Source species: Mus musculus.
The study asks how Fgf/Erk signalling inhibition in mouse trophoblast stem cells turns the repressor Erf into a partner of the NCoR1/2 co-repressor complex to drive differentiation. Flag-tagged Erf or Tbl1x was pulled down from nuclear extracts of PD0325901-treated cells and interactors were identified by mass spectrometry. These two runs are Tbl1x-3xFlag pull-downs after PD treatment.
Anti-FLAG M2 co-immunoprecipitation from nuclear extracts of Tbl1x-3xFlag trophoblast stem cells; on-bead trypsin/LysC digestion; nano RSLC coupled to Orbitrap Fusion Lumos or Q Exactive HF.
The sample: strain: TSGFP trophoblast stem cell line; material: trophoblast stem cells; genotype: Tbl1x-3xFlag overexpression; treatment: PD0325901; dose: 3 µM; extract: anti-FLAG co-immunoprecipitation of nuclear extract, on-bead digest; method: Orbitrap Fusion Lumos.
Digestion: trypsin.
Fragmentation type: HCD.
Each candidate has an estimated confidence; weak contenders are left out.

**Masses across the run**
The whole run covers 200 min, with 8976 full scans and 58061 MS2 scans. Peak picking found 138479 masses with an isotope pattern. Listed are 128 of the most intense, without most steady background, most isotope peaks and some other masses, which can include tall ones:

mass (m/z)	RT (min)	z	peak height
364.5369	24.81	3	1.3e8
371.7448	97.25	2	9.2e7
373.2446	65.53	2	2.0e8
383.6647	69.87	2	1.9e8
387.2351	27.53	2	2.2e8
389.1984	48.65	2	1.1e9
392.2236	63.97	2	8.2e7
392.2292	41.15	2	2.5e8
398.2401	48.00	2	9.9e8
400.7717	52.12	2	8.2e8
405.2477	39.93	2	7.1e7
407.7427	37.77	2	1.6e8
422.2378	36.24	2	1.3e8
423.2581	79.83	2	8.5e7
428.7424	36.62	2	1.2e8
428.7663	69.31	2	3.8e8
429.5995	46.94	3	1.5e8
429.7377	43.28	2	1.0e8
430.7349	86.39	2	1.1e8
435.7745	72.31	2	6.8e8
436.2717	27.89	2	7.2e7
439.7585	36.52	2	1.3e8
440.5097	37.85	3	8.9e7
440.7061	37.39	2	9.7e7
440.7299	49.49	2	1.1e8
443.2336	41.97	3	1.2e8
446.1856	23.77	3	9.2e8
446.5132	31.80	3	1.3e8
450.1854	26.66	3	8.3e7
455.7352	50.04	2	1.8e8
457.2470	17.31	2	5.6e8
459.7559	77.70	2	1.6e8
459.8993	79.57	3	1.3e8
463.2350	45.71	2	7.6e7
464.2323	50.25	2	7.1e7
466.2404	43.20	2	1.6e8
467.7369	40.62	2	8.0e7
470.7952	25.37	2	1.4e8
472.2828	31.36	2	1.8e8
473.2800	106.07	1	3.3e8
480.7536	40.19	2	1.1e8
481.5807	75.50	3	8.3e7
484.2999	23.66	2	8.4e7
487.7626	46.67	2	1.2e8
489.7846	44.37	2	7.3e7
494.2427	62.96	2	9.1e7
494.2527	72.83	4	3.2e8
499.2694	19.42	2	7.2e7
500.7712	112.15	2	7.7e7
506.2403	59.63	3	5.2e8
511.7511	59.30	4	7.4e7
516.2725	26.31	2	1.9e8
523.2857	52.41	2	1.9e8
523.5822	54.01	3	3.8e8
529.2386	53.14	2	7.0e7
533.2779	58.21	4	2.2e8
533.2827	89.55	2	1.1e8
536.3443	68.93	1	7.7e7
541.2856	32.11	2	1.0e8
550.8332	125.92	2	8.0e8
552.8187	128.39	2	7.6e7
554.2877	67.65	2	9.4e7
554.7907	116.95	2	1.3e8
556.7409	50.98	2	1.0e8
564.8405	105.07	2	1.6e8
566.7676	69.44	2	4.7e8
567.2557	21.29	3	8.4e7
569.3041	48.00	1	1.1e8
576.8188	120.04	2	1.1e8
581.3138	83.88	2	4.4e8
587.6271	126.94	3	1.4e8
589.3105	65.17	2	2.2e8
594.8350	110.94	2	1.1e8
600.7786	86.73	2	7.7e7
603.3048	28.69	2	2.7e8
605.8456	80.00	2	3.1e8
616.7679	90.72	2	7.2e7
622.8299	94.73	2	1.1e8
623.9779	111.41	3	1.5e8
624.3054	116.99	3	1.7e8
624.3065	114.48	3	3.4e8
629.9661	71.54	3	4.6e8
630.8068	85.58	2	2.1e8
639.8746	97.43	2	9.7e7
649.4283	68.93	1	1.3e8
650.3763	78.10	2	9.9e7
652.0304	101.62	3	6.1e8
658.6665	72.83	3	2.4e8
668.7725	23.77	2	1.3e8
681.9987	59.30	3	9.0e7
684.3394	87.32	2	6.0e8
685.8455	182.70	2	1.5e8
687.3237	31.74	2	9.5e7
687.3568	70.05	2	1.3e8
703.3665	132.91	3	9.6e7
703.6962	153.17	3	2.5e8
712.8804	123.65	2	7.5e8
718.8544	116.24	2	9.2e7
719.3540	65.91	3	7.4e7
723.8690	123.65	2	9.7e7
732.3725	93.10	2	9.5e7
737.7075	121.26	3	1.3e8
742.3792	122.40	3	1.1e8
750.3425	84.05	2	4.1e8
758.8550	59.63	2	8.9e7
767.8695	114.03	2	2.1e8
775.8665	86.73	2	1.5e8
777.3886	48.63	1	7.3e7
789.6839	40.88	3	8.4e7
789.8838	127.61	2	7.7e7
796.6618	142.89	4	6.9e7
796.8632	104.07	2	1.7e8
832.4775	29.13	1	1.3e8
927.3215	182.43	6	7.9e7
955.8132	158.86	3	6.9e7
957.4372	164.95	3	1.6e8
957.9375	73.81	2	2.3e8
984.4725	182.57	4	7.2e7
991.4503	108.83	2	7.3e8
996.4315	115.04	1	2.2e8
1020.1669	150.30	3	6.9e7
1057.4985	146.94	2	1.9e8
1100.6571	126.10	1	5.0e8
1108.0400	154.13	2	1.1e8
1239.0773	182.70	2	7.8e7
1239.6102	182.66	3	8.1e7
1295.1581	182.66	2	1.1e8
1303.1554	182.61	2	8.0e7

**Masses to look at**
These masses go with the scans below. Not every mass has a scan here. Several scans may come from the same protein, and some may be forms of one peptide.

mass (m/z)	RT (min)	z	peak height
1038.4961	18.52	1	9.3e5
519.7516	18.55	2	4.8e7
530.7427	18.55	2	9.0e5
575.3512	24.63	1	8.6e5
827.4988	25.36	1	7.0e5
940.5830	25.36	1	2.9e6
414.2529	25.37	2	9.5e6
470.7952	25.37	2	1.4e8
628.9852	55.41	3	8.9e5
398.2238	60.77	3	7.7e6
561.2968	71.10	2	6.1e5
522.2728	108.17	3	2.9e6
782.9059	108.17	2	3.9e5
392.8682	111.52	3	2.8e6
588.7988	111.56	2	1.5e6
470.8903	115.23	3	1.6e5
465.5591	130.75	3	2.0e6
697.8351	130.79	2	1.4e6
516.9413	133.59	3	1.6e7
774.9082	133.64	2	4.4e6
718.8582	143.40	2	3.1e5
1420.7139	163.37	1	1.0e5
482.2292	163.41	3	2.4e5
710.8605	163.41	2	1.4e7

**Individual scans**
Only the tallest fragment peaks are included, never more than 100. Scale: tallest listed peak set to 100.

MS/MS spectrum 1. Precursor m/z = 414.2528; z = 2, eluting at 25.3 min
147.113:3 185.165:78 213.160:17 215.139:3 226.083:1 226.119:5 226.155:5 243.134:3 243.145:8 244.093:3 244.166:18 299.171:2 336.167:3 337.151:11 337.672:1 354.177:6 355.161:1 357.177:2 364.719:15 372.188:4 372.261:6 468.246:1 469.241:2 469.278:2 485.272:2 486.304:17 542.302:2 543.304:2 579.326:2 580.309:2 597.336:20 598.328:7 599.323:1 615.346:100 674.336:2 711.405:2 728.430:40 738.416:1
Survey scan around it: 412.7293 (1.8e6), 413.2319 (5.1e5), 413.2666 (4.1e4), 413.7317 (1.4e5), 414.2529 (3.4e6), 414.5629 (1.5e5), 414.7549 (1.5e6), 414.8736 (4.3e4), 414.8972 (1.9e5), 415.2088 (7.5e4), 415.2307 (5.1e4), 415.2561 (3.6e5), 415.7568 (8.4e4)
Interpreted peaks: 615.346 y5, 185.165 a2, 728.430 y6, 597.336 y5-18, 244.166 y2, 486.304 y4, 213.160 b2, 364.719 y6^2+, 243.145 NK internal, 372.261 y3, 354.177 ENK-18 internal, 226.155 y2-18, 372.188 ENK internal, 243.134 IE internal, 244.093 EN internal, 215.139 IE-28 internal, 147.113 y1, 485.272 IENK internal, 711.405 y6-17, 357.177 IEN internal, 299.171 y5-18^2+, 469.241 ENKP internal, 469.278 y4-17, 226.083 EN-18 internal
Best candidate: VIENKPK
Reliability: very strong

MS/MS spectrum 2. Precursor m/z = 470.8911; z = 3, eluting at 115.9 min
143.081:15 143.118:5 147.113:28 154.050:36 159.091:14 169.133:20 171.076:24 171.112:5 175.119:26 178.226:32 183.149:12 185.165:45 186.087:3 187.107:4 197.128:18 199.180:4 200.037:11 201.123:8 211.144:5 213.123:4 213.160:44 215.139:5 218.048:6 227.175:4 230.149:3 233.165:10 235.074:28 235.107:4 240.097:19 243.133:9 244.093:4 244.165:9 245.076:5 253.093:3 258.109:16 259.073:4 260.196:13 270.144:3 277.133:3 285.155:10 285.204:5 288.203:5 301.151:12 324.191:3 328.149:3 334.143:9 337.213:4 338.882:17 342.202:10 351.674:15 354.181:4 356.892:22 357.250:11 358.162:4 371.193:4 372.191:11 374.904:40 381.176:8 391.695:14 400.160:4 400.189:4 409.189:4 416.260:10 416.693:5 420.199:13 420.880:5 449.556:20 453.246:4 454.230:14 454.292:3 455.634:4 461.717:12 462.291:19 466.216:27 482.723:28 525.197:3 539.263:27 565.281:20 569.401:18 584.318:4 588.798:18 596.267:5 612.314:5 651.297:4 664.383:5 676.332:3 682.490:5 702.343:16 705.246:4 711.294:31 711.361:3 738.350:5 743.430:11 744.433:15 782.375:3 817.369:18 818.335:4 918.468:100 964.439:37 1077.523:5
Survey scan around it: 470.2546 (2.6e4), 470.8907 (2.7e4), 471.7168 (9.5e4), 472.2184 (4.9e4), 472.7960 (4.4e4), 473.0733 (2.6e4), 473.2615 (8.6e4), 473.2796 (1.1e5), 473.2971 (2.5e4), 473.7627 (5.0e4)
Interpreted peaks: 964.439 y8, 235.074 b2, 482.723 y8^2+, 147.113 y1, 539.263 y9^2+, 466.216 y4, 171.076 b2-64, 449.556 precursor-64^3+, 565.281 y5, 588.798 y10^2+, 817.369 y7, 702.343 y6, 351.674 y6^2+, 260.196 y2, 334.143 b3, 1077.523 y9, 409.189 y3, 400.160 FDH internal, 270.144 b3-64
Best candidate: SM[+15.9949]VLFDHVGC[+45.9877]LK
Reliability: very strong

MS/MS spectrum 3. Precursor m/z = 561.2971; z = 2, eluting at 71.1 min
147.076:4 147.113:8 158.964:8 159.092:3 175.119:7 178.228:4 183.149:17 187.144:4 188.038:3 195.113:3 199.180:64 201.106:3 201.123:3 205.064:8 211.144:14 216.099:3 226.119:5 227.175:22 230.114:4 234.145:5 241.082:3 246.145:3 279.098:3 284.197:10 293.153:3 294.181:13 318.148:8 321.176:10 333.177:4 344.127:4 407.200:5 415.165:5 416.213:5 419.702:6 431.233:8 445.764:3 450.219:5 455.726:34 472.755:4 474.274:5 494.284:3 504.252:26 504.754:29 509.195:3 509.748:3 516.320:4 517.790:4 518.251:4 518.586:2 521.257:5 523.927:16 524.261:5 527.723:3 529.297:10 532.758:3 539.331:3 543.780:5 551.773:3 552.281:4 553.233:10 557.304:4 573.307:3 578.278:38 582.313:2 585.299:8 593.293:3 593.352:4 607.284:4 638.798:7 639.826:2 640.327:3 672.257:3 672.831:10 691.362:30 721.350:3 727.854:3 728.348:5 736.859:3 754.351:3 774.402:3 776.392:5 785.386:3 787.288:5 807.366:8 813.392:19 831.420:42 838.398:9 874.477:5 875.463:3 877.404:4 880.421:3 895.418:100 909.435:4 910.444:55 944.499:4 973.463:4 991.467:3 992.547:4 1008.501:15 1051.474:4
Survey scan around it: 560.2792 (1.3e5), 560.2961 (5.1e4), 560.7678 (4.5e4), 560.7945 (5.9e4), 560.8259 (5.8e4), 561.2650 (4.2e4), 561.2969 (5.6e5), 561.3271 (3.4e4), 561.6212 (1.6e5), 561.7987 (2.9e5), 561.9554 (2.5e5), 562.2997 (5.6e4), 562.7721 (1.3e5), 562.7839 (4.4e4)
Interpreted peaks: 895.418 y9, 199.180 a2, 831.420 y9-64, 578.278 y6, 691.362 y7, 504.754 y10^2+, 227.175 b2, 1008.501 y10, 529.297 precursor-64^2+, 284.197 b3, 321.176 y3, 838.398 y8, 147.113 y1, 318.148 LGM[+15.9949] internal, 205.064 GM[+15.9949] internal, 431.233 b4, 419.702 y8^2+, 521.257 y5, 450.219 y4, 234.145 y2, 944.499 y10-64, 472.755 y10-64^2+, 877.404 y9-18, 991.467 y10-17, 774.402 y8-64
Best candidate: LLGM[+15.9949]LGAESSK
Reliability: very strong

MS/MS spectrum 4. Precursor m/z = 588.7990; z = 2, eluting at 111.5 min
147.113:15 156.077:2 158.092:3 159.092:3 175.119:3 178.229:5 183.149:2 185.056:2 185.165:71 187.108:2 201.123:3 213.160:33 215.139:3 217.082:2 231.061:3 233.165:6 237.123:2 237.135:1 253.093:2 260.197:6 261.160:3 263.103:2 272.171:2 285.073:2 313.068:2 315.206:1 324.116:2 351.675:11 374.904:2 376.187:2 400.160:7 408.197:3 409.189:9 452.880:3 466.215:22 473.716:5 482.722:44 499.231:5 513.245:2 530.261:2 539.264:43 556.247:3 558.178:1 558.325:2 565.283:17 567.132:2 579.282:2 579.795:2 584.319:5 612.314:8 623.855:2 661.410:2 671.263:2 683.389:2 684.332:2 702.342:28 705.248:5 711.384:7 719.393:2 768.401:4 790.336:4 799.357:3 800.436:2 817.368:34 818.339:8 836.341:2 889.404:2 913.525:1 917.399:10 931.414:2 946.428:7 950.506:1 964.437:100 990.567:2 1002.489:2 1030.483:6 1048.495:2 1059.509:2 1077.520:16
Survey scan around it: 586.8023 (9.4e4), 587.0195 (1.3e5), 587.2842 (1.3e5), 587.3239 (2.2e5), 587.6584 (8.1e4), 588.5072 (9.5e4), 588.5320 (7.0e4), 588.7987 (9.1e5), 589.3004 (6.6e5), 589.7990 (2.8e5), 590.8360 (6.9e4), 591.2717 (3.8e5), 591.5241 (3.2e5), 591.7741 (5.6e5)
Compared with scan 2, this peptide measures about 234.07 Da lighter. Shared peaks include scan 2's y5, y6, y6^2+, y7, y8, y8^2+, y9 and y9^2+.
Interpreted peaks: 964.437 y8, 185.165 a2, 482.722 y8^2+, 539.264 y9^2+, 817.368 y7, 213.160 b2, 702.342 y6, 466.215 y4, 565.283 y5, 1077.520 y9, 147.113 y1, 351.675 y6^2+, 917.399 b8, 409.189 y3, 612.314 b5, 946.428 y8-18, 400.160 FDH internal, 711.384 b6, 233.165 LF-28 internal, 1030.483 b9, 260.197 y2, 499.231 FDHV internal, 584.319 a5, 473.716 y8-18^2+, 768.401 b7, 799.357 y7-18, 261.160 LF internal, 530.261 y9-18^2+, 376.187 LFD internal, 889.404 a8, 253.093 DH internal, 1002.489 a9, 683.389 a6, 579.795 precursor-18^2+, 263.103 FD internal, 513.245 LFDH internal, 1059.509 y9-18, 237.135 HV internal
Best candidate: VLFDHVGC[+45.9877]LK
Reliability: very strong

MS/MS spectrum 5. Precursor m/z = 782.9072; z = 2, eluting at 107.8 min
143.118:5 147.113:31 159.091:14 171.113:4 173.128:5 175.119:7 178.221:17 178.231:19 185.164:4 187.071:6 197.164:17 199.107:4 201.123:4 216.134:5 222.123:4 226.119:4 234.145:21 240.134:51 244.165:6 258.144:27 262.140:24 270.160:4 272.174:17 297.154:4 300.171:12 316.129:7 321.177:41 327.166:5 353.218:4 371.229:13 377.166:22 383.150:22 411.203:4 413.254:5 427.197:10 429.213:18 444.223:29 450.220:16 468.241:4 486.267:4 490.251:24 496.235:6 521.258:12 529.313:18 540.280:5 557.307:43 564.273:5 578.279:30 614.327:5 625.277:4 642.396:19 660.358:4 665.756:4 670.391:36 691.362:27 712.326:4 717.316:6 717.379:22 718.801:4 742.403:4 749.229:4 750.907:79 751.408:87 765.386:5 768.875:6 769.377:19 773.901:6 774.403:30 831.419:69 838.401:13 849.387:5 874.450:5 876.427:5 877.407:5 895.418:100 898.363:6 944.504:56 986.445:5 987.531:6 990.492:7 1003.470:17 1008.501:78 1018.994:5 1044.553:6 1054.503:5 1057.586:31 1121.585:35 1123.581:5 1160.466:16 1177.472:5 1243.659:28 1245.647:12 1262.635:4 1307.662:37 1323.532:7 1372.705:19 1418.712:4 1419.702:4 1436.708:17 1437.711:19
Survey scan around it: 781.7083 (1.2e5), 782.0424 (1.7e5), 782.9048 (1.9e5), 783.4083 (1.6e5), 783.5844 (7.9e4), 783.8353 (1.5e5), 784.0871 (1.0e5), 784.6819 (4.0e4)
Compared with scan 3, the neutral mass is about 443.22 Da heavier. The peaks in common include scan 3's y3, y4, y5, y6, y7, y8, y9 and y10. Shifted by that mass: scan 3's b2 to 670.391 (b5 here), b4 to 874.450 (b7 here).
Interpreted peaks: 895.418 y9, 751.408 precursor-64^2+ M+1, 750.907 precursor-64^2+, 1008.501 y10, 831.419 y9-64, 944.504 y10-64, 240.134 b2-18, 557.307 b4, 321.177 y3, 1307.662 y12, 670.391 b5, 1121.585 y11, 147.113 y1, 1057.586 y11-64, 578.279 y6, 774.403 y8-64, 444.223 b3, 1243.659 y12-64, 258.144 b2, 691.362 y7, 234.145 y2, 1437.711 y13 M+1, 642.396 a5, 1372.705 y13-64, 429.213 b7-17^2+, 529.313 a4, 1436.708 y13, 272.174 WL-28 internal, 450.220 y4, 159.091 Imm-W, 838.401 y8, 521.258 y5, 300.171 WL internal, 427.197 b3-17, 316.129 EW internal, 990.492 y10-18, 773.901 precursor-18^2+, 987.531 b8, 1044.553 b9, 874.450 b7, 413.254 WLL internal, 877.407 y9-18, 216.134 y2-18, 540.280 b4-17, 143.118 LG-28 internal, 171.113 LG internal
Best candidate: KEWLLGM[+15.9949]LGAESSK
Reliability: very strong

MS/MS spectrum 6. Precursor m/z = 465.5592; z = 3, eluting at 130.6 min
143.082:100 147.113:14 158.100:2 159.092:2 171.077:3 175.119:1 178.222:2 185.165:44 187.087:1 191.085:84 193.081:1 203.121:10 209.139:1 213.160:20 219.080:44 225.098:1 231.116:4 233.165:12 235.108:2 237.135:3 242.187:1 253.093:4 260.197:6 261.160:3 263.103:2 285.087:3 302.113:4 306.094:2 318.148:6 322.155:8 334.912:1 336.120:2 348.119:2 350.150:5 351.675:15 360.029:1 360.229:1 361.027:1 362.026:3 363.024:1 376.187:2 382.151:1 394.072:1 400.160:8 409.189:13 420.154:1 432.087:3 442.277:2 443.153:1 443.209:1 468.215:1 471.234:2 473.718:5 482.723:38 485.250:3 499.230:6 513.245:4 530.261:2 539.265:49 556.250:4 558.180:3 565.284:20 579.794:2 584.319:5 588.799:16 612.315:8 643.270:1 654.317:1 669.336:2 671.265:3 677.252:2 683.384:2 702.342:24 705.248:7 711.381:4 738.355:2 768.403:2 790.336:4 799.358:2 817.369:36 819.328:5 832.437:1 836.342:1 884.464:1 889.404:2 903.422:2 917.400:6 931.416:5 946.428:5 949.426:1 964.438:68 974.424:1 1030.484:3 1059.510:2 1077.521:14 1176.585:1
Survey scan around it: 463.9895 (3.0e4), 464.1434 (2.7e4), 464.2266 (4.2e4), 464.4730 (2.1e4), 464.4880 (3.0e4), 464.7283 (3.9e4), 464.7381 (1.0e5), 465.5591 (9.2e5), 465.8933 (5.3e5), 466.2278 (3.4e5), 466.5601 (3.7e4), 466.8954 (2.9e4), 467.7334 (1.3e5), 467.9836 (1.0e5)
Compared with scan 2, the neutral mass is about 16.00 Da lighter. The peaks in common include scan 2's y6, y6^2+, y7, y8, y8^2+, y9, y9^2+ and y10^2+. Shifted by that mass: that scan's b2 to 219.080, b3 to 318.148.
Interpreted peaks: 191.085 a2, 964.438 y8, 539.265 y9^2+, 219.080 b2, 185.165 VL-28 internal, 482.723 y8^2+, 817.369 y7, 702.342 y6, 213.160 VL internal, 565.284 y5, 588.799 y10^2+, 351.675 y6^2+, 147.113 y1, 1077.521 y9, 233.165 LF-28 internal, 203.121 MV-28 internal, 400.160 FDH internal, 260.197 y2, 318.148 b3, 499.230 FDHV internal, 946.428 y8-18, 473.718 y8-18^2+, 253.093 DH internal, 231.116 MV internal, 513.245 LFDH internal, 261.160 LF internal, 237.135 HV internal, 799.358 y7-18, 376.187 LFD internal, 263.103 FD internal, 530.261 y9-18^2+, 306.094 VGC[+45.9877] internal, 1059.510 y9-18, 235.108 FD-28 internal, 579.794 y10-18^2+, 443.153 HVGC[+45.9877] internal, 654.317 y11^2+, 225.098 y4-17^2+, 209.139 HV-28 internal, 1176.585 y10, 360.229 VLF internal, 242.187 y2-18
Best candidate: SMVLFDHVGC[+45.9877]LK
Reliability: very strong

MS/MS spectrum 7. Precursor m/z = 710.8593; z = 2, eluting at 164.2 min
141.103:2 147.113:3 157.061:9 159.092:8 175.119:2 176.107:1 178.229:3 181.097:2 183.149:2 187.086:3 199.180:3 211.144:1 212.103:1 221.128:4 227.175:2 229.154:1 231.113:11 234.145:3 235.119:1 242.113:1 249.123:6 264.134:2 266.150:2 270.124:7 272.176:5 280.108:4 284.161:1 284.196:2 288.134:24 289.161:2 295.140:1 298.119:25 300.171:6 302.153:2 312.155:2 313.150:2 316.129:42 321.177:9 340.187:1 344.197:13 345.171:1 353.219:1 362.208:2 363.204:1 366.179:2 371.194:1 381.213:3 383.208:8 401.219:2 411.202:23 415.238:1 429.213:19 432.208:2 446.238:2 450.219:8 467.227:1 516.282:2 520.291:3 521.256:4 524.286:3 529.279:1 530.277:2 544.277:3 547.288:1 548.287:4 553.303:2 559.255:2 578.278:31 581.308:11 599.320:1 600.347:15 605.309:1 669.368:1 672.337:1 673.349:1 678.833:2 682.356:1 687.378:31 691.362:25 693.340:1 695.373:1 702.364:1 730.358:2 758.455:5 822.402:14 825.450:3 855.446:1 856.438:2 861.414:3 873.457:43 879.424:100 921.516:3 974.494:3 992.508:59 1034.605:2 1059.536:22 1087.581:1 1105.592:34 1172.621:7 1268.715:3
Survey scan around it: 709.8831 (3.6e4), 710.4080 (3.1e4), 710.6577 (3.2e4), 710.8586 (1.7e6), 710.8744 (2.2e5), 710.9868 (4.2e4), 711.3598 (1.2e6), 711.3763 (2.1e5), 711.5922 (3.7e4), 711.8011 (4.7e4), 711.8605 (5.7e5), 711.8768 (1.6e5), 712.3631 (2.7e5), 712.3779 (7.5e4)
Against scan 5, the neutral mass is about 144.10 Da lighter. The peaks in common include that scan's y1, y2, y3, y4, y5, y6 and y7. Shifted by that mass: scan 5's b7 to 730.358 (b6 here).
Interpreted peaks: 879.424 y9, 992.508 y10, 316.129 b2, 1105.592 y11, 578.278 y6, 298.119 b2-18, 691.362 y7, 288.134 a2, 411.202 b3-18, 429.213 b3, 822.402 y8, 581.308 b5-18, 321.177 y3, 159.092 Imm-W, 450.219 y4, 300.171 WL internal, 272.176 WL-28 internal, 521.256 y5, 524.286 b4-18, 199.180 LL-28 internal, 861.414 y9-18, 234.145 y2, 147.113 y1, 974.494 y10-18, 302.153 LGM internal, 730.358 b6, 553.303 y11^2+, 284.196 LLG internal, 432.208 y4-18, 227.175 LL internal, 401.219 a3, 702.364 a6, 371.194 LGAE internal, 599.320 b5, 673.349 y7-18, 415.238 LLGM internal, 1087.581 y11-18
Best candidate: EWLLGMLGAESSK
Reliability: very strong

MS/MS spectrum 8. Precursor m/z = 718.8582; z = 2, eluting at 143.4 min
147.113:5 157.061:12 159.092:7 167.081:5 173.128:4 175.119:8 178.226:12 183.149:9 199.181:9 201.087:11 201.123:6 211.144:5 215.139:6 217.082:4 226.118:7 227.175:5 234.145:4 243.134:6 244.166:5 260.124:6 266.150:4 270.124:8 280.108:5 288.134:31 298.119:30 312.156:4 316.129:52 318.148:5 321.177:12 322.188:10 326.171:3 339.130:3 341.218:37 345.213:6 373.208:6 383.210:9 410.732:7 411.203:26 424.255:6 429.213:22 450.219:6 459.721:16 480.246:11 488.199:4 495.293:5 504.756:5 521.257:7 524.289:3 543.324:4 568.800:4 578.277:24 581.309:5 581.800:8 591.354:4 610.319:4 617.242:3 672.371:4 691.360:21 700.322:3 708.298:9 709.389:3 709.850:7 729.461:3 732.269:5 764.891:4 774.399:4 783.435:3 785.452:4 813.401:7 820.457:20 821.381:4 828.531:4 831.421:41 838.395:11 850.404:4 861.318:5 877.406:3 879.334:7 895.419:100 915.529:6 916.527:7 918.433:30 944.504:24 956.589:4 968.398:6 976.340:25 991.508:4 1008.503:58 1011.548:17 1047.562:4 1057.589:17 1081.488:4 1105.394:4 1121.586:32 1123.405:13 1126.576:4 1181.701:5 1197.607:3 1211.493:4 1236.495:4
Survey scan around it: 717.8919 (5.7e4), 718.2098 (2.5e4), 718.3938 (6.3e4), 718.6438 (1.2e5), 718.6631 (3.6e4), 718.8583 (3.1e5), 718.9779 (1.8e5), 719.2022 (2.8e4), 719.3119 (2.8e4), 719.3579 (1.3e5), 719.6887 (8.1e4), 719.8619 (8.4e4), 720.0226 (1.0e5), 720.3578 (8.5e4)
Compared with scan 7, the neutral mass is about 16.00 Da heavier. Shared peaks include scan 7's b3, y1, y2, y3, y4, y5, y6 and y7. Moved by the same mass: that scan's y8 to 838.395, y9 to 895.419, y10 to 1008.503, y11 to 1121.586.
Interpreted peaks: 895.419 y9, 1008.503 y10, 316.129 b2, 831.421 y9-64, 1121.586 y11, 288.134 a2, 298.119 b2-18, 411.203 b3-18, 578.277 y6, 944.504 y10-64, 429.213 b3, 691.360 y7, 1057.589 y11-64, 321.177 y3, 838.395 y8, 201.087 AE internal, 199.181 LL-28 internal, 521.257 y5, 159.092 Imm-W, 709.850 precursor-18^2+, 450.219 y4, 504.756 y10^2+, 581.309 b5-18, 318.148 LGM[+15.9949] internal, 147.113 y1, 227.175 LL internal, 234.145 y2, 774.399 y8-64, 217.082 ES internal, 524.289 b4-18, 877.406 y9-18
Best candidate: EWLLGM[+15.9949]LGAESSK
Reliability: very strong

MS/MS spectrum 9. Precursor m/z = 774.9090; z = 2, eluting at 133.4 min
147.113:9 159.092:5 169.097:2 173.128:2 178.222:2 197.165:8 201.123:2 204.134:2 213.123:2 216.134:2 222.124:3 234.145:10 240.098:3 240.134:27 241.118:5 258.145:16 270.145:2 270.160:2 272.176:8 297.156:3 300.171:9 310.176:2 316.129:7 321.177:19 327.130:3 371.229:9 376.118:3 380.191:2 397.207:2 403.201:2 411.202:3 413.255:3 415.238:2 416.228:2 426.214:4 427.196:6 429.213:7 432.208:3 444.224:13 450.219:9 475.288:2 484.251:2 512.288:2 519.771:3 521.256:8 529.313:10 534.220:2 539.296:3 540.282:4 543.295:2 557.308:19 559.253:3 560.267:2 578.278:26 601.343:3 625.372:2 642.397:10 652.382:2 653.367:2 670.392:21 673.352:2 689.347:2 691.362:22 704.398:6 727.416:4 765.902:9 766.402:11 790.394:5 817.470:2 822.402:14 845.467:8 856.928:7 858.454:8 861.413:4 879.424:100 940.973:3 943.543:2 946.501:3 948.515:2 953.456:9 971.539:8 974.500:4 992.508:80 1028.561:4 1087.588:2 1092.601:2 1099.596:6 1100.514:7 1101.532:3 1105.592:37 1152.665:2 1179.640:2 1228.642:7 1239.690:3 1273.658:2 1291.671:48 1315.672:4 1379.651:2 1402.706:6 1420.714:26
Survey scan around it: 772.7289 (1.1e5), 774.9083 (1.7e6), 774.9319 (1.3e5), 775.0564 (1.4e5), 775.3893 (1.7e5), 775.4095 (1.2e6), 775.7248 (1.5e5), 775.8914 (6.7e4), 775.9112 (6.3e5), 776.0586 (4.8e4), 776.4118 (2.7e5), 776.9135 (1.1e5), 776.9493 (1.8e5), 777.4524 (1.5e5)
Relative to scan 5, the neutral mass is about 16.00 Da lighter. Shared peaks include that scan's b5, y1, y2, y3, y4, y5, y6 and y7. Shifted by that mass: scan 5's b7 to 858.454, b8 to 971.539, b9 to 1028.561, y8 to 822.402, y9 to 879.424.
Interpreted peaks: 879.424 y9, 992.508 y10, 1291.671 y12, 1105.592 y11, 240.134 b2-18, 578.278 y6, 1420.714 y13, 691.362 y7, 670.392 b5, 321.177 y3, 557.308 b4, 258.145 b2, 822.402 y8, 444.224 b3, 766.402 precursor-17^2+, 642.397 a5, 234.145 y2, 529.313 a4, 450.219 y4, 147.113 y1, 300.171 WL internal, 765.902 precursor-18^2+, 858.454 b7, 971.539 b8, 521.256 y5, 272.176 WL-28 internal, 316.129 EW internal, 429.213 EWL internal, 1228.642 b11, 1402.706 b13, 427.196 b3-17, 1099.596 b10, 159.092 Imm-W, 241.118 b2-17, 1315.672 b12, 861.413 y9-18, 426.214 b3-18, 540.282 b4-17, 1028.561 b9, 727.416 b6, 974.500 y10-18, 432.208 y4-18, 411.202 EWL-18 internal, 539.296 b4-18, 413.255 WLL internal, 560.267 y6-18, 673.352 y7-18, 1087.588 y11-18, 216.134 y2-18, 652.382 b5-18, 416.228 a3, 653.367 b5-17, 943.543 a8, 1273.658 y12-18, 415.238 LLGM internal
Best candidate: KEWLLGMLGAESSK
Reliability: very strong

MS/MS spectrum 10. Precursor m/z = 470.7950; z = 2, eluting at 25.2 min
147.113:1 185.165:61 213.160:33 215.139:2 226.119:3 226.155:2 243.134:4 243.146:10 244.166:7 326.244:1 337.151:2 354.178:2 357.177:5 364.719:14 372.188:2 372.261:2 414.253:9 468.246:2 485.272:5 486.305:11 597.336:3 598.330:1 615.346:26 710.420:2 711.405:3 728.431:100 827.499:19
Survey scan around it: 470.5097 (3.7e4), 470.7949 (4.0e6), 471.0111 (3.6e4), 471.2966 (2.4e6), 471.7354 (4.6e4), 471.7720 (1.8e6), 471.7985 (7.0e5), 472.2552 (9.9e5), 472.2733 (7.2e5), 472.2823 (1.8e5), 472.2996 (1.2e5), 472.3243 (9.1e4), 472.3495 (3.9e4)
Against scan 1, the neutral mass is about 113.08 Da heavier. The two peak together, so the shorter may have broken off the longer in the ion source. Shared peaks include that scan's y1, y2, y3, y4, y5, y6 and y6^2+. Moved by the same mass: scan 1's b2 to 326.244 (b3 here).
Interpreted peaks: 728.431 y6, 185.165 a2, 213.160 b2, 615.346 y5, 827.499 y7, 364.719 y6^2+, 486.305 y4, 243.146 NK internal, 414.253 y7^2+, 244.166 y2, 485.272 IENK internal, 357.177 IEN internal, 243.134 IE internal, 597.336 y5-18, 711.405 y6-17, 372.261 y3, 372.188 ENK internal, 215.139 IE-28 internal, 354.178 ENK-18 internal, 710.420 y6-18, 226.155 y2-18, 326.244 b3, 147.113 y1
Best candidate: IVIENKPK
Reliability: very strong

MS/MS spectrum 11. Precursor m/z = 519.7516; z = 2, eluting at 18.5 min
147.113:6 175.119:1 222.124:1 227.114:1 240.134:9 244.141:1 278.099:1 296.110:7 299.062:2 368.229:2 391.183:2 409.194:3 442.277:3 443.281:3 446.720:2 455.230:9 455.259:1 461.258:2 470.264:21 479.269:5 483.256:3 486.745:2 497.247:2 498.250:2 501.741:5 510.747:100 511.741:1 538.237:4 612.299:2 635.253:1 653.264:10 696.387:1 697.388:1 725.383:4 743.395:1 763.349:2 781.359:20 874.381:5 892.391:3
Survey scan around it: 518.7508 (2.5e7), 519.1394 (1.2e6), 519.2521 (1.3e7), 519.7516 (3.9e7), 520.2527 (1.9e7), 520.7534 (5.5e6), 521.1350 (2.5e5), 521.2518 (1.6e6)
Interpreted peaks: 510.747 precursor-18^2+, 781.359 y6, 653.264 y5, 240.134 b2-18, 455.230 y7^2+, 296.110 y2, 147.113 y1, 874.381 b7-18, 725.383 b6-18, 538.237 y4, 892.391 b7, 409.194 y3, 483.256 b4-18, 612.299 b5-18, 368.229 b3-18, 391.183 y6^2+, 763.349 y6-18, 446.720 y7-17^2+, 743.395 b6, 278.099 y2-18, 635.253 y5-18
Best candidate: EKKDELC[+45.9877]K
Reliability: very strong

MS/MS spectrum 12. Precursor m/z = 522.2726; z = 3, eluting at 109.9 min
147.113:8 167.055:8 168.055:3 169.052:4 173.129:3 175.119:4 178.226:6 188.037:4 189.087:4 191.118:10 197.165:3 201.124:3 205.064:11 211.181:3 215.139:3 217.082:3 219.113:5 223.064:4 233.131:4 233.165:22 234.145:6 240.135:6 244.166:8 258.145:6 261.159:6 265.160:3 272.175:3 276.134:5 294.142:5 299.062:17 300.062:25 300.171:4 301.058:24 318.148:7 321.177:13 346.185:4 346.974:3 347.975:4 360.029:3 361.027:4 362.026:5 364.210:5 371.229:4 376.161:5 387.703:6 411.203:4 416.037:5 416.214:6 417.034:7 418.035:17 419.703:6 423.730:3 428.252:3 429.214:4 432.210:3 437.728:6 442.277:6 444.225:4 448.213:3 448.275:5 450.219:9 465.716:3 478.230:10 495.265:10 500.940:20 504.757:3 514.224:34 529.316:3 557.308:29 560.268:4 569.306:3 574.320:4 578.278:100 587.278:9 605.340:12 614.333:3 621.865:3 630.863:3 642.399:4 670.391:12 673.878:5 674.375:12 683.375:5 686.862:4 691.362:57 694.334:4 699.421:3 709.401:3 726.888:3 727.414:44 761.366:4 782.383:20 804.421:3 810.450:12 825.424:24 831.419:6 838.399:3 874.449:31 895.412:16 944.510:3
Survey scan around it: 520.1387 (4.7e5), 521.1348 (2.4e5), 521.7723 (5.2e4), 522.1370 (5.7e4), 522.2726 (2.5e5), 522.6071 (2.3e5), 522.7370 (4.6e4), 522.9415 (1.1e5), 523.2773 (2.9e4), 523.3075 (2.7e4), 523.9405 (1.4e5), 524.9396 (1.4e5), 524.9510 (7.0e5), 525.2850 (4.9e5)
The same neutral mass as scan 5, at another charge, but 2 min later. The peaks in common include that scan's y1, y2, y3, y4, y6, y7, y8 and y9.
Interpreted peaks: 578.278 y6, 691.362 y7, 727.414 b6, 874.449 b7, 557.308 b4, 500.940 precursor-64^3+, 895.412 y9, 321.177 y3, 810.450 b7-64, 670.391 b5, 205.064 GM[+15.9949] internal, 450.219 y4, 147.113 y1, 318.148 LGM[+15.9949] internal, 419.703 y8^2+, 258.145 b2, 437.728 b7^2+, 831.419 y9-64, 416.214 y9-64^2+, 234.145 y2, 387.703 y8-64^2+, 240.135 b2-18, 364.210 b6^2+, 346.185 y7^2+, 189.087 ES-28 internal, 429.214 b7-17^2+, 300.171 WL internal, 642.399 a5, 560.268 y6-18, 444.225 b3, 432.210 y4-18, 838.399 y8, 529.316 a4, 504.757 y10^2+, 448.213 y9^2+, 272.175 WL-28 internal, 709.401 b6-18, 699.421 a6, 944.510 y10-64, 217.082 ES internal
Best candidate: KEWLLGM[+15.9949]LGAESSK
Reliability: very strong

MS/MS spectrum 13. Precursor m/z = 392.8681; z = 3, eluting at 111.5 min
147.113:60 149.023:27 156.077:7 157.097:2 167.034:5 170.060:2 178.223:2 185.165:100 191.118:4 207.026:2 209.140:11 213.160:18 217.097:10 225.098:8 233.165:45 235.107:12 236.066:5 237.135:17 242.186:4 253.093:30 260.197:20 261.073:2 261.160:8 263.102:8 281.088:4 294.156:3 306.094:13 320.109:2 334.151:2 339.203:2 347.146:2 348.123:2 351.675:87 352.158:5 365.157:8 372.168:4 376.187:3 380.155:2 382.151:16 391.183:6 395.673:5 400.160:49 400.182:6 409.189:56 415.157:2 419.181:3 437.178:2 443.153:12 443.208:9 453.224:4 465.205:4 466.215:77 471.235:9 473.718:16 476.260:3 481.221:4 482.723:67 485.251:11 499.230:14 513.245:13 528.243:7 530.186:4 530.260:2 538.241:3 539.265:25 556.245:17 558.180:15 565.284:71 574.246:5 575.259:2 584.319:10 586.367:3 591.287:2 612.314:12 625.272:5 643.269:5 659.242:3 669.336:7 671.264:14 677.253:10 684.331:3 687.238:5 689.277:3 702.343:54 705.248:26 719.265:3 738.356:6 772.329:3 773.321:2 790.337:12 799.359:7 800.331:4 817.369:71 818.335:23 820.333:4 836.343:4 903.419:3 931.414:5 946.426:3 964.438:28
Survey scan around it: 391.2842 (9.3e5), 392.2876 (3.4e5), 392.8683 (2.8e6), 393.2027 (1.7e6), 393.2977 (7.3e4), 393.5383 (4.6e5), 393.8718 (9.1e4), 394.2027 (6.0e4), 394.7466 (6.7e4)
Same neutral mass as scan 4, at another charge and at about the same time. The peaks in common include scan 4's y4, y5, y6, y6^2+, y7, y8, y8^2+ and y9^2+.
Interpreted peaks: 185.165 a2, 351.675 y6^2+, 466.215 y4, 817.369 y7, 565.284 y5, 482.723 y8^2+, 147.113 y1, 702.343 y6, 400.160 FDH internal, 233.165 LF-28 internal, 253.093 DH internal, 964.438 y8, 539.265 y9^2+, 260.197 y2, 213.160 b2, 237.135 HV internal, 473.718 y8-18^2+, 499.230 FDHV internal, 306.094 VGC[+45.9877] internal, 513.245 LFDH internal, 612.314 b5, 235.107 FD-28 internal, 443.153 HVGC[+45.9877] internal, 209.140 HV-28 internal, 584.319 a5, 263.102 FD internal, 225.098 y4-17^2+, 261.160 LF internal, 799.359 y7-18, 391.183 y3-18, 400.182 y7-18^2+, 242.186 y2-18, 294.156 HVG internal, 376.187 LFD internal, 946.426 y8-18, 419.181 VGC[+45.9877]L internal, 157.097 VG internal, 530.260 y9-18^2+, 320.109 GC[+45.9877]L internal, 207.026 GC[+45.9877] internal
Best candidate: VLFDHVGC[+45.9877]LK
Reliability: very strong

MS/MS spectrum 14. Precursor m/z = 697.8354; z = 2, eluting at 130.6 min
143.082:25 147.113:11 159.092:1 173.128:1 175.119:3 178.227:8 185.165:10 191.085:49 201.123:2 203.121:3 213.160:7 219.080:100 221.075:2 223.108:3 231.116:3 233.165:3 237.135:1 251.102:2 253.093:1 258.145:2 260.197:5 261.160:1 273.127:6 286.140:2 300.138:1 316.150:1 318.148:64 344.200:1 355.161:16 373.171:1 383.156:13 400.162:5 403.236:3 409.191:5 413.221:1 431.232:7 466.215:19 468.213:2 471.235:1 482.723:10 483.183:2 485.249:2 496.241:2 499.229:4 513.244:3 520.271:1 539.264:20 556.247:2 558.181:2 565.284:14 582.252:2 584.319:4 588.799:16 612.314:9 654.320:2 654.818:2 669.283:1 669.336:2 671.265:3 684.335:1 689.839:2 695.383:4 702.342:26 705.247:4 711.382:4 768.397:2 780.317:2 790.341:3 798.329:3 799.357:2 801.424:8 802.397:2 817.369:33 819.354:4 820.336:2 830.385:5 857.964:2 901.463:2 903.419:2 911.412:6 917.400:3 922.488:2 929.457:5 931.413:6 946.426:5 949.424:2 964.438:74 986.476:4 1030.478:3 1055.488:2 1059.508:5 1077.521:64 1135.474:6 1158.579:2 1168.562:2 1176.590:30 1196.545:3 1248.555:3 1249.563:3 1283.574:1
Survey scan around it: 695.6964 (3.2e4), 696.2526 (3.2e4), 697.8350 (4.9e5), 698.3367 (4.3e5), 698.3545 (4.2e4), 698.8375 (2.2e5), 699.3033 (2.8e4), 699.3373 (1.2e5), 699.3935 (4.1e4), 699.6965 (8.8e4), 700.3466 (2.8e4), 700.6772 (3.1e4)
Same neutral mass as scan 6, at another charge and at about the same time. Recurring here: that scan's y7, y8, y8^2+, y9, y9^2+, y10, y10^2+ and y11^2+.
Interpreted peaks: 219.080 b2, 964.438 y8, 318.148 b3, 1077.521 y9, 191.085 a2, 817.369 y7, 1176.590 y10, 702.342 y6, 539.264 y9^2+, 466.215 y4, 588.799 y10^2+, 565.284 y5, 147.113 y1, 185.165 VL-28 internal, 482.723 y8^2+, 213.160 VL internal, 431.232 b4, 1135.474 b10, 830.385 b7, 409.191 y3, 929.457 b8, 400.162 FDH internal, 946.426 y8-18, 260.197 y2, 1059.508 y9-18, 986.476 b9, 499.229 FDHV internal, 513.244 LFDH internal, 233.165 LF-28 internal, 231.116 MV internal, 1249.563 b11 M+1, 203.121 MV-28 internal, 1248.555 b11, 403.236 a4, 799.357 y7-18, 654.818 y11^2+ M+1, 901.463 a8, 1158.579 y10-18, 654.320 y11^2+, 253.093 DH internal, 300.138 b3-18, 413.221 b4-18, 344.200 MVL internal, 237.135 HV internal, 261.160 LF internal
Best candidate: SMVLFDHVGC[+45.9877]LK
Reliability: very strong

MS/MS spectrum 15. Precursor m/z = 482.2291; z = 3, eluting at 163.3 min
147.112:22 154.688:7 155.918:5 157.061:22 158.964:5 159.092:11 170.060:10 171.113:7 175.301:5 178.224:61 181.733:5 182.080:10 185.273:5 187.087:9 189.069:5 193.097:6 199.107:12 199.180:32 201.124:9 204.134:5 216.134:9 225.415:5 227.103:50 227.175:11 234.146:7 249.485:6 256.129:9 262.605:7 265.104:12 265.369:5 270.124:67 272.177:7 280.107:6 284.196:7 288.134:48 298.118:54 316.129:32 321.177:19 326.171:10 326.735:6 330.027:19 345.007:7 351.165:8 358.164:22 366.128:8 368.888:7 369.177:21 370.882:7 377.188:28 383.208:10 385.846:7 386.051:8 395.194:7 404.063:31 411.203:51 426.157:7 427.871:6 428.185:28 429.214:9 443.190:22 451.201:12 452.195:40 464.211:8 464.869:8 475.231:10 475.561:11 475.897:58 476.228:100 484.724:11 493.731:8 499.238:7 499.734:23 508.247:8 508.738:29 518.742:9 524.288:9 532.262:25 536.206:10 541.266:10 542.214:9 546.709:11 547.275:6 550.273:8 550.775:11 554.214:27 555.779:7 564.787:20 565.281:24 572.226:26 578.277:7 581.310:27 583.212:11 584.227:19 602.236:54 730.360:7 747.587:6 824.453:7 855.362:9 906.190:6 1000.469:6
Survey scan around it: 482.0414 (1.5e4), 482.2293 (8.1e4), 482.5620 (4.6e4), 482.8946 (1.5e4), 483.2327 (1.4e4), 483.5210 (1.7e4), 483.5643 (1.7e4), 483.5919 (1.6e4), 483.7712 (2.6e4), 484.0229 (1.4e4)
Against scan 7, this peptide measures about 23.96 Da heavier. Recurring here: that scan's b2, b3, b6, y1, y2 and y3. Shifted by that mass, divided by the ion's charge: that scan's y6 to 602.236, y11^2+ to 565.281.
Interpreted peaks: 476.228 precursor-18^3+, 298.118 b2-18, 602.236 y6, 411.203 b3-18, 288.134 a2, 452.195 y9^2+, 316.129 b2, 508.738 y10^2+, 377.188 y11^3+, 581.310 b5-18, 565.281 y11^2+, 499.734 y10-18^2+, 147.112 y1, 358.164 y7^2+, 443.190 y9-18^2+, 321.177 y3, 584.227 y6-18, 159.092 Imm-W, 216.134 y2-18, 429.214 b3, 524.288 b4-18, 284.196 LLG internal, 730.360 b6, 234.146 y2
Best candidate: EWLLGMLGAESSK, carrying an aluminium ion in place of three protons (+23.958 Da) at an undetermined site
Reliability: strong

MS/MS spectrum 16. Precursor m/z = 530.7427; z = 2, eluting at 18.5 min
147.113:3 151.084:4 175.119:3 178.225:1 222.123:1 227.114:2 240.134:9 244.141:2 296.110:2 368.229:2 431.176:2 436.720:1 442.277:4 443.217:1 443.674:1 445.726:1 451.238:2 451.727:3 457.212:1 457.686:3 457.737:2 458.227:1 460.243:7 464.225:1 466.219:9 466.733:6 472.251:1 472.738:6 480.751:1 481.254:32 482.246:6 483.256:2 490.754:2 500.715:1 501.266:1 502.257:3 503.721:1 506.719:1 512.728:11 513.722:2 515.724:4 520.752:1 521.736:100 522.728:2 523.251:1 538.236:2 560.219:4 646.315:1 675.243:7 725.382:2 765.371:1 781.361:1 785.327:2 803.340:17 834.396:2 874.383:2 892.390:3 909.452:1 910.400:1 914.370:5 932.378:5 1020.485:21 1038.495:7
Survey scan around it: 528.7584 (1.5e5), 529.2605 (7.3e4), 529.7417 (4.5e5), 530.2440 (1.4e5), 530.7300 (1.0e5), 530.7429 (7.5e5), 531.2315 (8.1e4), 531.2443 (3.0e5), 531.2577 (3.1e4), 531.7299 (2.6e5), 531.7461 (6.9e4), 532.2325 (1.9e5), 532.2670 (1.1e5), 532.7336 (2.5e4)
Relative to scan 11, the neutral mass is about 21.98 Da heavier. Recurring here: scan 11's y1 and y2. Moved by the same mass: that scan's b6 to 765.371, b7 to 914.370, y4 to 560.219, y5 to 675.243, y6 to 803.340.
Interpreted peaks: 521.736 precursor-18^2+, 803.340 y6, 466.219 y7^2+, 240.134 b2-18, 675.243 y5, 914.370 b7, 560.219 y4, 147.113 y1, 457.686 b7^2+, 483.256 b4-18, 296.110 y2, 785.327 y6-18, 368.229 b3-18, 523.251 KKDE[+21.9819] internal, 765.371 b6, 457.212 y7-18^2+, 501.266 b4
Best candidate: EKKDELC[+45.9877]K plus a sodium ion in place of a proton (+21.982 Da), site not determined
Reliability: strong

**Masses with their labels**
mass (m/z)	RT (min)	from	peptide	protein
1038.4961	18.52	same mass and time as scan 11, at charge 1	EKKDELC[+45.9877]K	Top2a
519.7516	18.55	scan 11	EKKDELC[+45.9877]K	Top2a
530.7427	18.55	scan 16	EKKDELC[+45.9877]K plus a sodium ion in place of a proton (+21.982 Da), site not determined	Top2a
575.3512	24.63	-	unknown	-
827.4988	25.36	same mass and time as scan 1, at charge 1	VIENKPK	Top2a
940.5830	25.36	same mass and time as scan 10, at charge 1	IVIENKPK	Top2a
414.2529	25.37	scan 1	VIENKPK	Top2a
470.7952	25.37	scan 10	IVIENKPK	Top2a
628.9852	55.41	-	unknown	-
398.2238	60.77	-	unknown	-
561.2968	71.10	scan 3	LLGM[+15.9949]LGAESSK	Top2a
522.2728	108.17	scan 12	KEWLLGM[+15.9949]LGAESSK	Top2a
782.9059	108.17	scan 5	KEWLLGM[+15.9949]LGAESSK	Top2a
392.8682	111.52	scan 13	VLFDHVGC[+45.9877]LK	Top2a
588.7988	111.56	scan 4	VLFDHVGC[+45.9877]LK	Top2a
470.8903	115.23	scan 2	SM[+15.9949]VLFDHVGC[+45.9877]LK	Top2a
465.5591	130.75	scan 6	SMVLFDHVGC[+45.9877]LK	Top2a
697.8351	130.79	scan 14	SMVLFDHVGC[+45.9877]LK	Top2a
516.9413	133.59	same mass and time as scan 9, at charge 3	KEWLLGMLGAESSK	Top2a
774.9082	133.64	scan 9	KEWLLGMLGAESSK	Top2a
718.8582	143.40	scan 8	EWLLGM[+15.9949]LGAESSK	Top2a
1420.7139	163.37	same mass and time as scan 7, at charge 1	EWLLGMLGAESSK	Top2a
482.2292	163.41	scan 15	EWLLGMLGAESSK plus an aluminium ion in place of three protons (+23.958 Da), site not determined	Top2a
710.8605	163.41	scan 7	EWLLGMLGAESSK	Top2a

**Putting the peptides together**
- Scans 1, 2, 3, 4, 5, 6, 7, 8, 9, 10, 11, 12, 13, 14, 15 and 16: 8 peptides of DNA topoisomerase 2-alpha (Top2a, Q01320). These scans cover residues 998-1009, 1033-1046, 1062-1069 and 1136-1143 of its 1528 residues.